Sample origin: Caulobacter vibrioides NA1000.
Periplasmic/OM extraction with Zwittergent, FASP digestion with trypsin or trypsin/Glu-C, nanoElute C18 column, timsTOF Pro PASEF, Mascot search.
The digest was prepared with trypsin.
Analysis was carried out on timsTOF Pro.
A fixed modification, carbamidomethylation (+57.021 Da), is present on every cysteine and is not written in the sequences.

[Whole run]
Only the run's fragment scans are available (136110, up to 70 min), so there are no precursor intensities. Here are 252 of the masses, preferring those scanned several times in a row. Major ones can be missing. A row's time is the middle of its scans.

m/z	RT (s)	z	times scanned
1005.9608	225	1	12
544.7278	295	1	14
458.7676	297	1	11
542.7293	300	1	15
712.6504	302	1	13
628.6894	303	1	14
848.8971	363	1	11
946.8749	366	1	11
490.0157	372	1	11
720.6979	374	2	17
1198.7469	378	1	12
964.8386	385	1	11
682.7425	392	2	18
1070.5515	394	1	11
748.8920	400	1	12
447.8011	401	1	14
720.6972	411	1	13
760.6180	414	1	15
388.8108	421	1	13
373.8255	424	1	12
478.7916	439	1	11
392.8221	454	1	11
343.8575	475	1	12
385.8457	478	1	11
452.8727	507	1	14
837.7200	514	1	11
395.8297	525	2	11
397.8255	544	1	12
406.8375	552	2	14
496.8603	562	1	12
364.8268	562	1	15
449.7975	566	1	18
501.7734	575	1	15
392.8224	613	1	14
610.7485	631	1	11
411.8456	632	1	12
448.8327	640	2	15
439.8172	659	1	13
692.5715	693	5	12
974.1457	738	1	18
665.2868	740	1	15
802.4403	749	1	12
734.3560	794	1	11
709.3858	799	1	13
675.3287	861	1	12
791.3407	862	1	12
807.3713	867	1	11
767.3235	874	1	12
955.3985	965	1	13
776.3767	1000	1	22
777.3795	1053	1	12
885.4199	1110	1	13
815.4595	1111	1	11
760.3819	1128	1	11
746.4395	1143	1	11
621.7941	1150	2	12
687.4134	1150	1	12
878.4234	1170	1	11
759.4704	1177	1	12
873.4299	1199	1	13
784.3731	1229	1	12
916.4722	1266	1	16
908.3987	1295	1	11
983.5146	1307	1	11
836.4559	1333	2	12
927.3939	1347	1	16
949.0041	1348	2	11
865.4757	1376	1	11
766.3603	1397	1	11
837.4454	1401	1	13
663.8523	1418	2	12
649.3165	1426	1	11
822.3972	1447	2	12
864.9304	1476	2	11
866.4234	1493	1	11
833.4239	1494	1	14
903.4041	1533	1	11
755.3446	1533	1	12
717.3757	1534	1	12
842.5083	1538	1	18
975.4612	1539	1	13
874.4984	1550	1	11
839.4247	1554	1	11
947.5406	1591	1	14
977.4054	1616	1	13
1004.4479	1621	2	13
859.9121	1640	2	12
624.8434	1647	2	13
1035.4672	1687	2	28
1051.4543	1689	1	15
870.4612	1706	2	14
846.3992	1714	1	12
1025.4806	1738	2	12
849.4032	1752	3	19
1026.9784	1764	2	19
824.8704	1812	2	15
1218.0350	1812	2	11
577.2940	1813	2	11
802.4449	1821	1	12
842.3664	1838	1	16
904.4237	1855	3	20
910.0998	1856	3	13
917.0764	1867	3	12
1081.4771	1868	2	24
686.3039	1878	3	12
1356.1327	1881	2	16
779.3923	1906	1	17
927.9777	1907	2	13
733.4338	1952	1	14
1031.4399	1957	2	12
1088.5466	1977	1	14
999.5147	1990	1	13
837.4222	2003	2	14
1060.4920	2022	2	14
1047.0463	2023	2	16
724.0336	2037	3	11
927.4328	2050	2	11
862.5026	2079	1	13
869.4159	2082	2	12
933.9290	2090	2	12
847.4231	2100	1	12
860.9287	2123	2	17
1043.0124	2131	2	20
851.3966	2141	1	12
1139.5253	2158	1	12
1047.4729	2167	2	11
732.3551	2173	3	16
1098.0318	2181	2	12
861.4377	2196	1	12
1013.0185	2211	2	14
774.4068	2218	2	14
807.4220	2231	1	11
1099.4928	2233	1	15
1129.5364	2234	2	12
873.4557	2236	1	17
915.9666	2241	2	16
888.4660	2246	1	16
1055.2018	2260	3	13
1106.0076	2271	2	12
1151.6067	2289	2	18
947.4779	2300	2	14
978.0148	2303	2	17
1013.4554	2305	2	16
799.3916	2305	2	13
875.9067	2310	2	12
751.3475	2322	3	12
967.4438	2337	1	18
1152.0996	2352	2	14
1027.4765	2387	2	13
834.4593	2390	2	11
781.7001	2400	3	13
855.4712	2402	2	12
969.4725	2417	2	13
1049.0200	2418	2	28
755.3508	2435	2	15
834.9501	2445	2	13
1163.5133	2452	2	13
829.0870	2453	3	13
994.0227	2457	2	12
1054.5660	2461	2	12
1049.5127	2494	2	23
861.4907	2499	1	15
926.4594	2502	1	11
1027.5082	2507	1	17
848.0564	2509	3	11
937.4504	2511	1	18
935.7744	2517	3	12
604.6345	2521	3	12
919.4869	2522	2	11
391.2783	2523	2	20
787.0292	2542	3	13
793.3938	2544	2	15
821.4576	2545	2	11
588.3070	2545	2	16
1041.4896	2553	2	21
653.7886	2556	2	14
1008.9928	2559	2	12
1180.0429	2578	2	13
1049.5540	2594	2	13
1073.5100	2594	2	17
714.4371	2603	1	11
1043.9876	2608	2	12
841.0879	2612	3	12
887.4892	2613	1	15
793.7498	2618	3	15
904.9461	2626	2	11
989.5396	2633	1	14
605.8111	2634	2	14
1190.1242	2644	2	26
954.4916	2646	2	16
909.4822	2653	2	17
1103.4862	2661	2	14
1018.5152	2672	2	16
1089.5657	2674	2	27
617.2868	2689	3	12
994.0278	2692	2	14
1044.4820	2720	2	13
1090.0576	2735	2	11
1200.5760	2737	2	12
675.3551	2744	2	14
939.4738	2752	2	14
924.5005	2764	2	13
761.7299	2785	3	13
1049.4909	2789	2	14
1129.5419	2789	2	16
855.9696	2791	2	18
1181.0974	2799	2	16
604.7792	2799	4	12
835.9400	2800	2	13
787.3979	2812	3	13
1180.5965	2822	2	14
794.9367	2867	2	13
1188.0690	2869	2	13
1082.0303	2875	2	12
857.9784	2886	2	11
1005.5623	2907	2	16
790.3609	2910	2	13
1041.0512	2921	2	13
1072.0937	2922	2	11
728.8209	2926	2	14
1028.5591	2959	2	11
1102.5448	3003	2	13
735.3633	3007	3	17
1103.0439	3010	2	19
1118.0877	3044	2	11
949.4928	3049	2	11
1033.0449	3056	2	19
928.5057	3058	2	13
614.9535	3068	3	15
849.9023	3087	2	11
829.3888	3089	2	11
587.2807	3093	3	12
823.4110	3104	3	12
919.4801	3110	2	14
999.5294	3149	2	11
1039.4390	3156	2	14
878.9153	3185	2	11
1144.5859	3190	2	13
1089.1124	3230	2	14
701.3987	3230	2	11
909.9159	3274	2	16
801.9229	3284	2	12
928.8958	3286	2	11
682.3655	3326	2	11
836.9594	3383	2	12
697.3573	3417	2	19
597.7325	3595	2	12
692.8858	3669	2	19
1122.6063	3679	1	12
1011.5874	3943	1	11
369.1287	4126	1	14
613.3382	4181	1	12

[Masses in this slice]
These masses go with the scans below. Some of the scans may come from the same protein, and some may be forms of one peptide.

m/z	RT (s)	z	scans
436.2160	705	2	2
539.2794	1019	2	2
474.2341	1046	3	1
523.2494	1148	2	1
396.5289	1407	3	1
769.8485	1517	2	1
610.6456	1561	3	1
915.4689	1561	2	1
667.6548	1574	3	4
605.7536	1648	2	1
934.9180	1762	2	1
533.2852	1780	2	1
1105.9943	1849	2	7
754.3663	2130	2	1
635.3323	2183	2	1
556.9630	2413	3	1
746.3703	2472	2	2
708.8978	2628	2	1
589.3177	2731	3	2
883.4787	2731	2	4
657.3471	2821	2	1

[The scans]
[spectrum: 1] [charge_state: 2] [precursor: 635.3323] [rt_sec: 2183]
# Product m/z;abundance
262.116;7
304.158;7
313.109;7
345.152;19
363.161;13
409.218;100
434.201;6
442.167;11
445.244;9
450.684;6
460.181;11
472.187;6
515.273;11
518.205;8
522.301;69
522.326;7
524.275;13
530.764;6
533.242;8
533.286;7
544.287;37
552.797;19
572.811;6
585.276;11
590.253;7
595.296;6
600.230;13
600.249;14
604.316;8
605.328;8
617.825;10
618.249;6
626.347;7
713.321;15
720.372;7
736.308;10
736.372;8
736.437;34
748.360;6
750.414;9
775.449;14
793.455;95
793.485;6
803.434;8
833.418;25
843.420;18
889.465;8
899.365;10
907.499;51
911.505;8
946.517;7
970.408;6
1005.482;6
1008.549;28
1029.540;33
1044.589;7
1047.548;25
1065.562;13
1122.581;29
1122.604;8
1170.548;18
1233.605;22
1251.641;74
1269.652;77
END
Labelled peaks:
262.116: b(3)
345.152: b(4)-H2O
363.161: b(4)
409.218: y(3)
445.244: y(8)-H2O++
460.181: b(5)-NH3
522.301: y(4)
524.275: y(10)-H2O++
533.286: y(10)++
552.797: y(11)-H2O++
618.249: b(7)-NH3
736.437: y(6)
748.360: b(8)
775.449: y(7)-H2O
793.455: y(7)
843.420: b(9)-H2O
907.499: y(8)
1008.549: y(9)
1047.548: y(10)-H2O
1065.562: y(10)
1122.581: y(11)
1269.652: parent
Ranking:
- FGGTNGTLIFSR (confidence 99%)

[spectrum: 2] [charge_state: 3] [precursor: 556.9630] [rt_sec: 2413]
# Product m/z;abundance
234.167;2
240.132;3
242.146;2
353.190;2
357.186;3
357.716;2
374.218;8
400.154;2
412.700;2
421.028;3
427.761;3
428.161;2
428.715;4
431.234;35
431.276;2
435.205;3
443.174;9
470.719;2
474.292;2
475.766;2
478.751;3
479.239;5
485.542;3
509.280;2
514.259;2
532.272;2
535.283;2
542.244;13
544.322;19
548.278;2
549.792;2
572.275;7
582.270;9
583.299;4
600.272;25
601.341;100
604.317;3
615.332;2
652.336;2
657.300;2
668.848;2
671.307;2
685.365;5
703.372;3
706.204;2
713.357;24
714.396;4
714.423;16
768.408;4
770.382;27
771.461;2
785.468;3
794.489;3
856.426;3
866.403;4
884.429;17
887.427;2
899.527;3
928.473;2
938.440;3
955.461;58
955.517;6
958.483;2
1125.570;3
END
Labelled peaks:
357.186: b(6)++
357.716: y(8)++
374.218: y(4)
431.234: y(5)
435.205: b(4)-H2O
544.322: y(6)
582.270: b(5)-H2O
600.272: b(5)
601.341: y(7)
685.365: a(6)
713.357: b(6)
714.423: y(8)
770.382: b(7)
785.468: y(9)
856.426: a(8)
866.403: b(8)-H2O
884.429: b(8)
938.440: b(9)-NH3
955.461: b(9)
1125.570: b(11)
Ranking:
- HDVTFIGNAIGLGAAGR (confidence 99%)

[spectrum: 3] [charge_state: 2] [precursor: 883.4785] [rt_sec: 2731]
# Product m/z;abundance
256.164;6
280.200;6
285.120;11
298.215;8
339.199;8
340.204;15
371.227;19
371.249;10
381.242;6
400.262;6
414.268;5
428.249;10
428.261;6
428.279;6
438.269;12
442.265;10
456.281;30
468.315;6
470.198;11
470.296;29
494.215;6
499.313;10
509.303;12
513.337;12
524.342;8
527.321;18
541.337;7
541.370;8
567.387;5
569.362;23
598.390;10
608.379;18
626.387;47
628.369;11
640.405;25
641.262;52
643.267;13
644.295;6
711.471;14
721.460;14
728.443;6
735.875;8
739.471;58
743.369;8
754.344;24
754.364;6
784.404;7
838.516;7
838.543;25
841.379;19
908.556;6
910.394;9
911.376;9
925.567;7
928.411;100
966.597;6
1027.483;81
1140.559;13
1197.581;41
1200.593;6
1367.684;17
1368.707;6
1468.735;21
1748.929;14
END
Labelled peaks:
280.200: b(3)-H2O
285.120: y(2)
298.215: b(3)
371.227: int(VTGL)
438.269: b(5)-H2O
456.281: b(5)
470.198: y(4)
541.370: a(6)
569.362: b(6)
598.390: a(7)
608.379: b(7)-H2O
626.387: b(7)
641.262: y(6)
711.471: a(8)
721.460: b(8)-H2O
739.471: b(8)
754.344: y(7)
784.404: y(16)++
838.543: b(9)
841.379: y(8)
910.394: y(9)-H2O
911.376: y(9)-NH3
925.567: b(10)
928.411: y(9)
1027.483: y(10)
1140.559: y(11)
1197.581: y(12)
1367.684: y(14)
1468.735: y(15)
Ranking:
- VVVTGLGIVSSIGNNAHE (confidence 99%)

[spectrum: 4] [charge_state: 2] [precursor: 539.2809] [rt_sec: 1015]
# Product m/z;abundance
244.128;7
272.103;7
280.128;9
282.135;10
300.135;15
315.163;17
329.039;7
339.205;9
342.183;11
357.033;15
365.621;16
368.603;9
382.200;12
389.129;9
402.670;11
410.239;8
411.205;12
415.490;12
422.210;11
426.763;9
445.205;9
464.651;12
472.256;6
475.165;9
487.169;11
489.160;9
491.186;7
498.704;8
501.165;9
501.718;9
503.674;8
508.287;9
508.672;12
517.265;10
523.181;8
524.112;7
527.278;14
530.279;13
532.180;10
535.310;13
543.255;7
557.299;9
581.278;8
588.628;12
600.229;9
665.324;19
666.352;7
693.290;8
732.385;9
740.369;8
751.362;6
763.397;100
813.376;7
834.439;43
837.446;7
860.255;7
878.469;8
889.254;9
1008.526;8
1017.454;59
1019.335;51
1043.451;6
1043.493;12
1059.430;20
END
Labelled peaks:
244.128: b(2)
300.135: int(APM)
315.163: b(3)
342.183: int(PMI)
382.200: y(7)++
530.279: parent-H2O++
535.310: y(5)
543.255: b(5)
666.352: y(6)
763.397: y(7)
813.376: b(8)-NH3
834.439: y(8)
Ranking:
- DKAPMISSTK (confidence 50%)

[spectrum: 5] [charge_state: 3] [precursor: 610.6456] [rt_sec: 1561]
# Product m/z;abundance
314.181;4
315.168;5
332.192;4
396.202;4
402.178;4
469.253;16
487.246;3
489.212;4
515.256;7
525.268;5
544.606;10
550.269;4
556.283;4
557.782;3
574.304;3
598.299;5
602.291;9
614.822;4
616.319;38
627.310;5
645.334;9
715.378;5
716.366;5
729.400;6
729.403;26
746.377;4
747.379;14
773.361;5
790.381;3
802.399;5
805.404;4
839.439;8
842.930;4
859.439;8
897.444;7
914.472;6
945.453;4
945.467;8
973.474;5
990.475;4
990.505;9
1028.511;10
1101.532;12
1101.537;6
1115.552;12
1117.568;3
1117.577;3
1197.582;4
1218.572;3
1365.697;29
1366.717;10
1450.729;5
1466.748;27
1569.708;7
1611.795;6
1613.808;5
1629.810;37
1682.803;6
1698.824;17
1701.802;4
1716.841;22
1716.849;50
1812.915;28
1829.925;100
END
Labelled peaks:
314.181: y(3)-H2O
315.168: y(3)-NH3
332.192: y(3)
402.178: int(YTH)
469.253: y(4)
487.246: b(9)++
489.212: int(SYTH)
602.291: b(5)
614.822: y(11)++
616.319: y(5)
715.378: b(6)
729.403: y(6)
802.399: b(7)
897.444: y(8)-NH3
914.472: y(8)
973.474: b(9)
1028.511: y(9)
1101.532: b(10)
1115.552: y(10)
1197.582: b(11)-NH3
1365.697: y(12)
1466.748: y(13)
1611.795: y(14)-H2O
1629.810: y(14)
1698.824: y(15)-H2O
1716.849: y(15)
1829.925: parent
Ranking:
- LSYTHLSNGQIFHQGK (confidence 99%)

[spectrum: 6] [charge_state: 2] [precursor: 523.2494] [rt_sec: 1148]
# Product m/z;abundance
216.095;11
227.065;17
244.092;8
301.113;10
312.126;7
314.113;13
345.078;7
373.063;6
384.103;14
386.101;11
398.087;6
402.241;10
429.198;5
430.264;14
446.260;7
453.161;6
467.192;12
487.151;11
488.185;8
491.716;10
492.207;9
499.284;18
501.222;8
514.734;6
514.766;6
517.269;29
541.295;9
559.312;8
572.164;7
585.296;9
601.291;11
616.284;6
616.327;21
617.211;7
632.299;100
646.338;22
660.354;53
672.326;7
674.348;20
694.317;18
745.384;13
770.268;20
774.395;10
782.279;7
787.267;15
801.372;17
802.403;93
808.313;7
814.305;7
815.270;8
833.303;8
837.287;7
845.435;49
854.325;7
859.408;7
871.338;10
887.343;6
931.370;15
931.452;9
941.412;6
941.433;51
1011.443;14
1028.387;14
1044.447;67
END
Labelled peaks:
216.095: a(2)
227.065: b(2)-NH3
244.092: b(2)
301.113: b(3)
402.241: y(4)
514.734: parent-NH3++
517.269: y(5)
632.299: y(6)
745.384: y(7)
802.403: y(8)
931.452: y(9)
Ranking:
- NQ(deam)GLDDAGVR (confidence 80%)
- N(deam)QGLDDAGVR (confidence 15%)

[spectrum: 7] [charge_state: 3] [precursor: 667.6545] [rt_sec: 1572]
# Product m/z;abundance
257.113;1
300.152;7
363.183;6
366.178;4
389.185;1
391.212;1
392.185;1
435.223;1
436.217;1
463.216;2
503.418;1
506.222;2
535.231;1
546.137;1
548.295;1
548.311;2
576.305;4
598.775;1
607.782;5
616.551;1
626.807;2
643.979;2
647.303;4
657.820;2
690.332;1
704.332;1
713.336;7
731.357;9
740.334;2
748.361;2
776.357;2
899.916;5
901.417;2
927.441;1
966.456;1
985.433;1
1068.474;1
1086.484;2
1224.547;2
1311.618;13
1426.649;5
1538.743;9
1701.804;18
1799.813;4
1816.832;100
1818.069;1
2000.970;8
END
Labelled peaks:
300.152: b(3)
363.183: y(3)
366.178: y(7)++
435.223: a(4)
463.216: b(4)
506.222: int(DYLN)
535.231: y(5)
576.305: b(5)
598.775: y(12)-H2O++
607.782: y(12)++
626.807: b(12)-H2O++
643.979: y(18)+++
647.303: y(13)-H2O++
704.332: y(14)-H2O++
713.336: y(14)++
731.357: y(7)
899.916: y(17)-H2O++
901.417: y(9)-H2O
927.441: b(18)++
1311.618: y(13)
1538.743: y(15)
1701.804: y(16)
1799.813: y(17)-NH3
1816.832: y(17)
Ranking:
- AIDYLNPHGTSTPVGDSKE (confidence 99%)

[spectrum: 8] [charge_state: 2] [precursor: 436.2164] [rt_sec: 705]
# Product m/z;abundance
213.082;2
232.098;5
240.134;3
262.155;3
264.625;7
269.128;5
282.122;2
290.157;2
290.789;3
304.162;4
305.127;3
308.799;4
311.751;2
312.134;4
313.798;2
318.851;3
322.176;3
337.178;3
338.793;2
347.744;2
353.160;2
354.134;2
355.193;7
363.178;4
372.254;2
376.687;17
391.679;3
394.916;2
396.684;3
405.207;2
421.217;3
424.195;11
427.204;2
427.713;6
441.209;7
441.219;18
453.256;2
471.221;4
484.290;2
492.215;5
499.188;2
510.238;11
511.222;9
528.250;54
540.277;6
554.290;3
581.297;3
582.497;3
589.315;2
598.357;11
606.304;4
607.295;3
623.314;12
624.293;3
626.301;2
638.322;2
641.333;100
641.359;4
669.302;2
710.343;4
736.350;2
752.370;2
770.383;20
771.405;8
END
Labelled peaks:
264.625: y(4)++
304.162: y(2)
376.687: y(6)-H2O++
424.195: y(3)-NH3
427.204: parent-H2O++
441.219: y(3)
510.238: y(4)-H2O
511.222: y(4)-NH3
528.250: y(4)
623.314: y(5)-H2O
641.333: y(5)
752.370: y(6)-H2O
770.383: y(6)
Ranking:
- TELSHER (confidence 50%)
- TEISHER (confidence 50%)

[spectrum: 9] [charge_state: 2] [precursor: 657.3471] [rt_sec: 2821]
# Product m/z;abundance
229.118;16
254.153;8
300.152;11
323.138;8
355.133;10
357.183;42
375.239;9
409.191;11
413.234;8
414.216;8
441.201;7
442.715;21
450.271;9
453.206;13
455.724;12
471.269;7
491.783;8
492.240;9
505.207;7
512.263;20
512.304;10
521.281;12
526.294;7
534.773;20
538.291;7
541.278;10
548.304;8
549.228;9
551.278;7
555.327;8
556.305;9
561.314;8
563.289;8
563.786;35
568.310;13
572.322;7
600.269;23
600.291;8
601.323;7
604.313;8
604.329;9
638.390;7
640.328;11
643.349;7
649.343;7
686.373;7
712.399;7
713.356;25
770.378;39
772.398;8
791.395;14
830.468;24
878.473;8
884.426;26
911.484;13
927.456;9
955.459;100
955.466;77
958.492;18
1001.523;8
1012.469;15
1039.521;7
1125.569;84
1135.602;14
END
Compared with scan 2, the neutral mass is about 355.19 Da lighter. Shared peaks include that scan's b(5), b(6), b(6)++, b(7), b(8), b(9) and b(11).
Labelled peaks:
357.183: b(6)++
442.715: b(8)++
453.206: b(4)
534.773: b(10)++
563.289: b(11)++
600.269: b(5)
601.323: y(7)
713.356: b(6)
770.378: b(7)
884.426: b(8)
955.466: b(9)
1125.569: b(11)
Ranking:
- HDVTFIGNAIGLG (confidence 99%)

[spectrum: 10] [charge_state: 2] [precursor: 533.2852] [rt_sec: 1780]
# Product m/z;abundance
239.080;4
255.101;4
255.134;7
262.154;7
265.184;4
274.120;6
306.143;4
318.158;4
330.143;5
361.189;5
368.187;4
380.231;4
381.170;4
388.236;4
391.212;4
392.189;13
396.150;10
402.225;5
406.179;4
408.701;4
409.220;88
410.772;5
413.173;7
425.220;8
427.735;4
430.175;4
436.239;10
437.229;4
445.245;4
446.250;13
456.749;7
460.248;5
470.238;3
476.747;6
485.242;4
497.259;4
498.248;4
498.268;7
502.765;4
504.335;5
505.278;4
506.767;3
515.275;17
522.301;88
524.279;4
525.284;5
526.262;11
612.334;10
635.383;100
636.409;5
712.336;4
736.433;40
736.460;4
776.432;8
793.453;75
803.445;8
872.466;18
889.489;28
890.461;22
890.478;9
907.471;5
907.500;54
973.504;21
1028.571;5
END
Relative to scan 1, this peptide measures about 204.09 Da lighter. The peaks in common include scan 1's y(3), y(4), y(6), y(7) and y(8).
Labelled peaks:
262.154: y(2)
330.143: b(4)
391.212: y(3)-H2O
392.189: y(3)-NH3
409.220: y(3)
413.173: b(5)-H2O
445.245: y(8)-H2O++
505.278: y(4)-NH3
522.301: y(4)
524.279: parent-H2O++
526.262: b(6)-H2O
635.383: y(5)
736.433: y(6)
776.432: y(7)-NH3
793.453: y(7)
889.489: y(8)-H2O
890.478: y(8)-NH3
907.500: y(8)
Ranking:
- GTNGTLIFSR (confidence 99%)

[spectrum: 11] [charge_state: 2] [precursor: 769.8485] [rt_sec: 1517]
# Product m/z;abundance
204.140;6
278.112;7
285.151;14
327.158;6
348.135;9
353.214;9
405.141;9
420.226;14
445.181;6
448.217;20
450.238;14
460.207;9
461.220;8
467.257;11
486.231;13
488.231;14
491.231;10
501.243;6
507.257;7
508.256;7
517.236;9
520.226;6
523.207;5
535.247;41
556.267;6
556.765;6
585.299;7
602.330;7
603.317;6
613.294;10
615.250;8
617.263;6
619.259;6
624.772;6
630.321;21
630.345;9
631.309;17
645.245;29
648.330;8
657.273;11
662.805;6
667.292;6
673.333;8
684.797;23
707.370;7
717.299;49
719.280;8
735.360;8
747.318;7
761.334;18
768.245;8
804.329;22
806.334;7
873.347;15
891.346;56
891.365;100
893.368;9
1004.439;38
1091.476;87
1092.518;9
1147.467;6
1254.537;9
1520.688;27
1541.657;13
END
Labelled peaks:
278.112: int(NY)
285.151: b(3)
448.217: b(4)
486.231: y(5)
507.257: a(5)
517.236: b(5)-H2O
535.247: b(5)
630.321: b(6)-H2O
631.309: b(6)-NH3
648.330: b(6)
684.797: y(13)++
707.370: a(7)
717.299: y(7)
735.360: b(7)
761.334: parent-NH3++
804.329: y(8)
873.347: y(9)-H2O
891.365: y(9)
1004.439: y(10)
1091.476: y(11)
1254.537: y(12)
Ranking:
- GINYSISSACATSAH (confidence 99%)

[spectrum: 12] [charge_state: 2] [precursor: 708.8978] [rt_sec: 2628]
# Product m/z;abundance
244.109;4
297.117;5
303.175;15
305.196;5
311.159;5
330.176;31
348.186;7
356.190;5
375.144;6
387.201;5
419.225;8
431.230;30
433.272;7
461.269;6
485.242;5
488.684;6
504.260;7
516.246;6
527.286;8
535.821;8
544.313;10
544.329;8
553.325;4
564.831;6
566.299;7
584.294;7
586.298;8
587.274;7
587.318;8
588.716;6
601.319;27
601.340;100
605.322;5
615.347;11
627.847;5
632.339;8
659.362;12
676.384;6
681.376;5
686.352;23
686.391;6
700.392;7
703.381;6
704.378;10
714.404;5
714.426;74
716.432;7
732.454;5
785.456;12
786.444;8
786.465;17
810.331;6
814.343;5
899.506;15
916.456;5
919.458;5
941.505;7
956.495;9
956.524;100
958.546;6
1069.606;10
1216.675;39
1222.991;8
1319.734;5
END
Compared with scan 2, the neutral mass is about 252.09 Da lighter. Shared peaks include scan 2's y(5), y(6), y(7), y(8) and y(9). Moved by the same mass: scan 2's b(5) to 348.186 (b(3) here), b(6) to 461.269 (b(4) here), b(8) to 632.339 (b(6) here), b(9) to 703.381 (b(7) here).
Labelled peaks:
303.175: y(3)
330.176: b(3)-H2O
348.186: b(3)
356.190: int(IGNA)
419.225: int(TFIG)
431.230: y(5)
461.269: b(4)
527.286: y(6)-NH3
544.313: y(6)
601.340: y(7)
632.339: b(6)
659.362: y(14)++
686.352: b(7)-NH3
700.392: parent-NH3++
703.381: b(7)
714.426: y(8)
785.456: y(9)
899.506: y(10)
956.524: y(11)
1069.606: y(12)
1216.675: y(13)
Ranking:
- VTFIGNAIGLGAAGR (confidence 99%)

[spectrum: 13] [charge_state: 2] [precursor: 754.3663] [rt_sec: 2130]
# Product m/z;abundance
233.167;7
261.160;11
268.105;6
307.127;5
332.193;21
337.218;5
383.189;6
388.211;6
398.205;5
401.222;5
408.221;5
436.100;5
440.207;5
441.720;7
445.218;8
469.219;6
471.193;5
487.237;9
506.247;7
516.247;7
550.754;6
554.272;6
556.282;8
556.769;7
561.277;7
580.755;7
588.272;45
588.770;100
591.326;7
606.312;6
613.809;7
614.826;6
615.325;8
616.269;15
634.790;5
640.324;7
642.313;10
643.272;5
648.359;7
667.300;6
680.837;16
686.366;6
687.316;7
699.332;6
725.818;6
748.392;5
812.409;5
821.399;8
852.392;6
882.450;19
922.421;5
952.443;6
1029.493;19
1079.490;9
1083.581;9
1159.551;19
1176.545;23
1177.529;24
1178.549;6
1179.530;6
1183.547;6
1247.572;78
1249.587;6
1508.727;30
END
Labelled peaks:
233.167: a(2)
261.160: b(2)
332.193: b(3)
469.219: int(HIAM(ox))
506.247: b(10)-H2O++
556.769: y(11)-CH4SO++
588.770: y(11)++
616.269: y(5)
680.837: b(13)++
687.316: y(6)
1079.490: y(10)
1176.545: y(11)
1247.572: y(12)
Ranking:
- FLAPGTAYAHIAM(ox)E (confidence 65%)

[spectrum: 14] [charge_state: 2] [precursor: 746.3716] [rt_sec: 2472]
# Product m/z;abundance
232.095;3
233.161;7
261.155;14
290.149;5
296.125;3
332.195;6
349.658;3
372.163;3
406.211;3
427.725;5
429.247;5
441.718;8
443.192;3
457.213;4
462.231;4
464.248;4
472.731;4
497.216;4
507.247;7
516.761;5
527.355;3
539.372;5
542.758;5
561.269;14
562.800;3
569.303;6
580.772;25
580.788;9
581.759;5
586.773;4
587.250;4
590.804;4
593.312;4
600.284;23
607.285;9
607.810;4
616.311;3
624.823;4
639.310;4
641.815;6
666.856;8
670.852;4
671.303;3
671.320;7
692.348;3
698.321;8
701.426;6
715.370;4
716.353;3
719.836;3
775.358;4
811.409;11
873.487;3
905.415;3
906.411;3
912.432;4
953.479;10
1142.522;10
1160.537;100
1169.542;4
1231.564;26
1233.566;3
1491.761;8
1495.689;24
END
Labelled peaks:
233.161: a(2)
261.155: b(2)
332.195: b(3)
372.163: int(YAH)
429.247: b(4)
562.800: b(11)-H2O++
569.303: b(6)-H2O
580.772: y(11)++
600.284: y(5)
607.285: y(12)-H2O++
671.320: y(6)
905.415: y(8)
906.411: y(8) iso1
1142.522: y(11)-H2O
1160.537: y(11)
1231.564: y(12)
Ranking:
- FLAPGTAYAHIAME (confidence 80%)

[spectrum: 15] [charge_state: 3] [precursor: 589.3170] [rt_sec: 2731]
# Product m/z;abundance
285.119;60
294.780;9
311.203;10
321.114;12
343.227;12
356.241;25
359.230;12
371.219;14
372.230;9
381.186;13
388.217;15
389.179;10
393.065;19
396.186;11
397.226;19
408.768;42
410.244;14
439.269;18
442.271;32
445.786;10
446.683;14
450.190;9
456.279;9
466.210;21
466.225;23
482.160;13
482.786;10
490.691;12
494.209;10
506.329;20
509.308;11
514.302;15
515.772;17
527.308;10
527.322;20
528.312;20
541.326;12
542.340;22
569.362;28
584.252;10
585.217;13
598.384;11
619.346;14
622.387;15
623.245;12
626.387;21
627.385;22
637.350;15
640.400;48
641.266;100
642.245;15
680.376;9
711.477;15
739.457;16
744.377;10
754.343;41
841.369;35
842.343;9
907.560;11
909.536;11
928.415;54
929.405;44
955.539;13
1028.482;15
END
The same neutral mass as scan 3, in a different charge state and at about the same time. The peaks in common include scan 3's b(6), b(7), b(8), y(2), y(6), y(7), y(8) and y(9).
Labelled peaks:
285.119: y(2)
456.279: b(5)
569.362: b(6)
584.252: y(5)
623.245: y(6)-H2O
626.387: b(7)
641.266: y(6)
711.477: a(8)
739.457: b(8)
754.343: y(7)
841.369: y(8)
907.560: b(10)-H2O
928.415: y(9)
Ranking:
- VVVTGLGIVSSIGNNAHE (confidence 99%)

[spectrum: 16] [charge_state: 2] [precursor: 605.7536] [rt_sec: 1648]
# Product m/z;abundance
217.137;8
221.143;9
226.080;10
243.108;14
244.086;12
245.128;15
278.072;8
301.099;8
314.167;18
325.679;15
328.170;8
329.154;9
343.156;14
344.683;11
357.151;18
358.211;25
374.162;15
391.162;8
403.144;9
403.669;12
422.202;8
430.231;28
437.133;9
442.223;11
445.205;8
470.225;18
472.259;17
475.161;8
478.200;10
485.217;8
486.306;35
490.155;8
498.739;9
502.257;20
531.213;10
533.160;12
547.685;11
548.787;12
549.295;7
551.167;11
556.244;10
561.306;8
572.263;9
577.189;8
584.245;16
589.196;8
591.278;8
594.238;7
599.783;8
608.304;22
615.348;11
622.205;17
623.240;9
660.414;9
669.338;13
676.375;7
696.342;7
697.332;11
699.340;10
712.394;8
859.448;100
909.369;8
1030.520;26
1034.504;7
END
Labelled peaks:
226.080: b(2)-H2O
244.086: b(2)
343.156: b(3)
442.223: b(4)
533.160: y(5)-H2O
551.167: y(5)
572.263: b(5)-NH3
622.205: y(6)
699.340: b(7)-H2O
Ranking:
- QDVVFAGGCEE (confidence 90%)

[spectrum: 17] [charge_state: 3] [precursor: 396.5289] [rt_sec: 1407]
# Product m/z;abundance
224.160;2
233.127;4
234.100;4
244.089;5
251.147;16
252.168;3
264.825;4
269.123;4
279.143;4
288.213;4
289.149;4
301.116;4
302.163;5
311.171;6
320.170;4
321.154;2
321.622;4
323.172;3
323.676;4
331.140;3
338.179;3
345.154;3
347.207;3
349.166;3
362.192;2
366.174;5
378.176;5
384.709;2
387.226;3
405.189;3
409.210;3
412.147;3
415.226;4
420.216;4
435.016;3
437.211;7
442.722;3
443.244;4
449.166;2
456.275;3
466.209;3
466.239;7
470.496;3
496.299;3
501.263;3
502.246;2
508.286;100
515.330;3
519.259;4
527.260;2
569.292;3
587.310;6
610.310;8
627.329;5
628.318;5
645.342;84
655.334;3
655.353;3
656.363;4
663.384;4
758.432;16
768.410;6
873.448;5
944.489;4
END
Labelled peaks:
244.089: b(3)
251.147: int(IH)
320.170: y(2)-H2O
321.154: y(2)-NH3
323.172: y(5)++
338.179: y(2)
366.174: int(DIH)
378.176: y(3)-NH3
412.147: b(5)-H2O
437.211: int(ADIH)
501.263: y(9)++
508.286: y(4)
628.318: y(5)-NH3
645.342: y(5)
758.432: y(6)
873.448: y(7)
944.489: y(8)
Ranking:
- EGGADIHLGYR (confidence 99%)

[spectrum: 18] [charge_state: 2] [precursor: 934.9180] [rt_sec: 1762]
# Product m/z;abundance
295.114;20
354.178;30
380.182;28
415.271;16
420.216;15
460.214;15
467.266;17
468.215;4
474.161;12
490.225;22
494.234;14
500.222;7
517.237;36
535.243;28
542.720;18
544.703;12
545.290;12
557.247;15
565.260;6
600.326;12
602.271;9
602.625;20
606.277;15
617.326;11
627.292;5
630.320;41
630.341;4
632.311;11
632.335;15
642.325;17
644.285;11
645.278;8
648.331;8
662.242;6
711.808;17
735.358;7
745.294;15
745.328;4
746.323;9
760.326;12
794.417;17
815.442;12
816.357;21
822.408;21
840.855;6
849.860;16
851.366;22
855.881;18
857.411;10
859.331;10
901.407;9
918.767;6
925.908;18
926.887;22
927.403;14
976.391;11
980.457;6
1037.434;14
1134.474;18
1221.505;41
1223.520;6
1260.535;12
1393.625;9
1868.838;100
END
Relative to scan 11, this peptide measures about 330.14 Da heavier. The peaks in common include that scan's b(5), b(6) and b(7). Moved by the same mass, divided by the ion's charge: scan 11's y(5) to 816.357 (y(8) here), y(8) to 1134.474 (y(11) here), y(9) to 1221.505 (y(12) here), y(13)++ to 849.860 (y(16)++ here).
Labelled peaks:
517.237: b(5)-H2O
535.243: b(5)
557.247: y(5)
630.320: b(6)-H2O
644.285: y(6)
648.331: b(6)
735.358: b(7)
745.328: y(7)
816.357: y(8)
822.408: b(8)
840.855: b(16)++
849.860: y(16)++
925.908: parent-H2O++
976.391: y(9)
1134.474: y(11)
1221.505: y(12)
Ranking:
- GINYSISSACATSAHCIG (confidence 99%)

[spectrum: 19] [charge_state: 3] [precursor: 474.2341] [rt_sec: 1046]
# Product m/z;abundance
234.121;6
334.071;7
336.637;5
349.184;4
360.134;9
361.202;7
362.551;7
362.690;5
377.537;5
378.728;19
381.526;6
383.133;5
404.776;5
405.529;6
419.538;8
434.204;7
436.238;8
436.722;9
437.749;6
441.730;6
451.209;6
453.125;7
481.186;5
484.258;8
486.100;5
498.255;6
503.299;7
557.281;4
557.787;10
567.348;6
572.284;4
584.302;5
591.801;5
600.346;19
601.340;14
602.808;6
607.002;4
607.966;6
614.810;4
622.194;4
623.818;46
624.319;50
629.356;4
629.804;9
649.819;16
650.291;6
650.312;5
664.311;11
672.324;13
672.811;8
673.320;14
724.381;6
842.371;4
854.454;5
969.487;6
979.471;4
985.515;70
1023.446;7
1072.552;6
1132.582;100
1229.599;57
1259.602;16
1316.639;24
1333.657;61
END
Labelled peaks:
378.728: y(7)++
436.238: y(8)++
484.258: y(9)-H2O++
503.299: y(5)
557.787: y(10)-H2O++
600.346: y(6)
614.810: y(11)-H2O++
623.818: y(11)++
624.319: y(11)++ iso1
854.454: y(8)-NH3
985.515: y(9)
1132.582: y(10)
1229.599: y(11)-NH3
1316.639: y(12)-NH3
1333.657: y(12)
Ranking:
- SSNFNDRPAVASR (confidence 99%)

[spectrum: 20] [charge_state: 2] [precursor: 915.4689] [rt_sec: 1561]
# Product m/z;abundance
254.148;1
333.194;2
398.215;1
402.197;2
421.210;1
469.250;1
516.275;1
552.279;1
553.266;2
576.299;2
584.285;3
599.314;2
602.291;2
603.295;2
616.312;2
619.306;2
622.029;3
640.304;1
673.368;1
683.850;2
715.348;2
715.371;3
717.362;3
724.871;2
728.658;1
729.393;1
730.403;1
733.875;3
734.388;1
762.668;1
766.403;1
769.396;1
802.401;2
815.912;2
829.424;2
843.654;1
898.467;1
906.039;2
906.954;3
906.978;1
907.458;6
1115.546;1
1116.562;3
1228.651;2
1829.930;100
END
The same neutral mass as scan 5, at another charge and at about the same time. Shared peaks include that scan's b(5), b(6), b(7), y(4), y(5), y(6) and y(10).
Labelled peaks:
469.250: y(4)
584.285: b(5)-H2O
602.291: b(5)
616.312: y(5)
715.371: b(6)
724.871: y(13)-H2O++
729.393: y(6)
733.875: y(13)++
802.401: b(7)
906.954: parent-NH3++
907.458: parent-NH3++ iso1
1115.546: y(10)
1228.651: y(11)
Ranking:
- LSYTHLSNGQIFHQGK (confidence 90%)

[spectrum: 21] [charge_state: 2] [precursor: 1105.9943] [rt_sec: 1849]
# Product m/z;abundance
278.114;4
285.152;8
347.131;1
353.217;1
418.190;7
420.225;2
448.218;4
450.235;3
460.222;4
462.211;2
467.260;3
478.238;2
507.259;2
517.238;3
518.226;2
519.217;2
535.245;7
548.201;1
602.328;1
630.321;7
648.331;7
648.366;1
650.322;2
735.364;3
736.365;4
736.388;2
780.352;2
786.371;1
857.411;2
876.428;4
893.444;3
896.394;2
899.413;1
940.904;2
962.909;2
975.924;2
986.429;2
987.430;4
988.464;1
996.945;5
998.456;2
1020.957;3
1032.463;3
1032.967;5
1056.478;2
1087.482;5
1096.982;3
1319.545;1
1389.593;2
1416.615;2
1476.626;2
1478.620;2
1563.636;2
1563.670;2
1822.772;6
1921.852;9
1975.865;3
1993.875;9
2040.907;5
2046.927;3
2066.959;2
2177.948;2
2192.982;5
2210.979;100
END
Compared with scan 18, the neutral mass is about 342.15 Da heavier. Recurring here: that scan's b(5), b(6) and b(7). Moved by the same mass: that scan's y(5) to 899.413 (y(9) here), y(6) to 986.429 (y(10) here), y(7) to 1087.482 (y(11) here), y(11) to 1476.626 (y(15) here), y(12) to 1563.636 (y(16) here).
Labelled peaks:
285.152: b(3)
418.190: y(5)
420.225: a(4)
448.218: b(4)
517.238: b(5)-H2O
518.226: b(5)-NH3
535.245: b(5)
630.321: b(6)-H2O
648.331: b(6)
735.364: b(7)
893.444: b(9)
899.413: y(9)
986.429: y(10)
996.945: b(20)++
1020.957: y(20)++
1032.463: b(21)++
1032.967: b(21)++ iso1
1087.482: y(11)
1096.982: parent-H2O++
1389.593: y(14)
1476.626: y(15)
1563.636: y(16)
1921.852: b(19)
1975.865: b(20)-NH3
2040.907: y(20)
2046.927: b(21)-NH3
2210.979: parent
Ranking:
- GINYSISSACATSAHCIGAAAE (confidence 99%)

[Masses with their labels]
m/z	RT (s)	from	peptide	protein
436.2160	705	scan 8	TELSHER (I or L uncertain)	3-oxoacyl-[acyl-carrier-protein] synthase 1 (A0A0H3CCM3)
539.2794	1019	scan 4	DKAPMISSTK (uncertain)	3-oxoacyl-[acyl-carrier-protein] synthase 1 (A0A0H3CCM3), if the peptide is right
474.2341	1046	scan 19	SSNFNDRPAVASR	3-oxoacyl-[acyl-carrier-protein] synthase 1 (A0A0H3CCM3)
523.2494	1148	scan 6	NQ(deam)GLDDAGVR (site uncertain)	Lipid A 3-O-deacylase PagL (A0A0H3CBQ1)
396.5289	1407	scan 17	EGGADIHLGYR	Lipid A 3-O-deacylase PagL (A0A0H3CBQ1)
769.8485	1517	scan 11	GINYSISSACATSAH	3-oxoacyl-[acyl-carrier-protein] synthase 1 (A0A0H3CCM3)
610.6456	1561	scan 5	LSYTHLSNGQIFHQGK	Lipid A 3-O-deacylase PagL (A0A0H3CBQ1)
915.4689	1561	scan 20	LSYTHLSNGQIFHQGK	Lipid A 3-O-deacylase PagL (A0A0H3CBQ1)
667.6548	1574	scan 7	AIDYLNPHGTSTPVGDSKE	3-oxoacyl-[acyl-carrier-protein] synthase 1 (A0A0H3CCM3)
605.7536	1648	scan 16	QDVVFAGGCEE	3-oxoacyl-[acyl-carrier-protein] synthase 1 (A0A0H3CCM3)
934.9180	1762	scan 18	GINYSISSACATSAHCIG	3-oxoacyl-[acyl-carrier-protein] synthase 1 (A0A0H3CCM3)
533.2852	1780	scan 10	GTNGTLIFSR	3-oxoacyl-[acyl-carrier-protein] synthase 1 (A0A0H3CCM3)
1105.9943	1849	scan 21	GINYSISSACATSAHCIGAAAE	3-oxoacyl-[acyl-carrier-protein] synthase 1 (A0A0H3CCM3)
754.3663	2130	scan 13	FLAPGTAYAHIAM(ox)E (uncertain)	3-oxoacyl-[acyl-carrier-protein] synthase 1 (A0A0H3CCM3), if the peptide is right
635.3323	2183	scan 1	FGGTNGTLIFSR	3-oxoacyl-[acyl-carrier-protein] synthase 1 (A0A0H3CCM3)
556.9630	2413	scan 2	HDVTFIGNAIGLGAAGR	Lipid A 3-O-deacylase PagL (A0A0H3CBQ1)
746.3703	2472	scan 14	FLAPGTAYAHIAME (uncertain)	3-oxoacyl-[acyl-carrier-protein] synthase 1 (A0A0H3CCM3), if the peptide is right
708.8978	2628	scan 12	VTFIGNAIGLGAAGR	Lipid A 3-O-deacylase PagL (A0A0H3CBQ1)
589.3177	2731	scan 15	VVVTGLGIVSSIGNNAHE	3-oxoacyl-[acyl-carrier-protein] synthase 1 (A0A0H3CCM3)
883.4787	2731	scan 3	VVVTGLGIVSSIGNNAHE	3-oxoacyl-[acyl-carrier-protein] synthase 1 (A0A0H3CCM3)
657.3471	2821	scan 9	HDVTFIGNAIGLG	Lipid A 3-O-deacylase PagL (A0A0H3CBQ1)

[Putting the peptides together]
- Scans 1, 3, 7, 8, 10, 11, 15, 16, 18, 19 and 21: 10 peptides of 3-oxoacyl-[acyl-carrier-protein] synthase 1 (CCNA_03835, A0A0H3CCM3). These scans cover residues 4-21, 91-97, 152-173, 180-190, 206-218, 290-308 and 391-402 of its 403 residues. Scans 4, 13 and 14 may belong here too.
- Scans 2, 5, 6, 9, 12, 17 and 20: 6 peptides of Lipid A 3-O-deacylase PagL (CCNA_03202, A0A0H3CBQ1). These scans cover residues 38-65 and 178-203 of its 208 residues.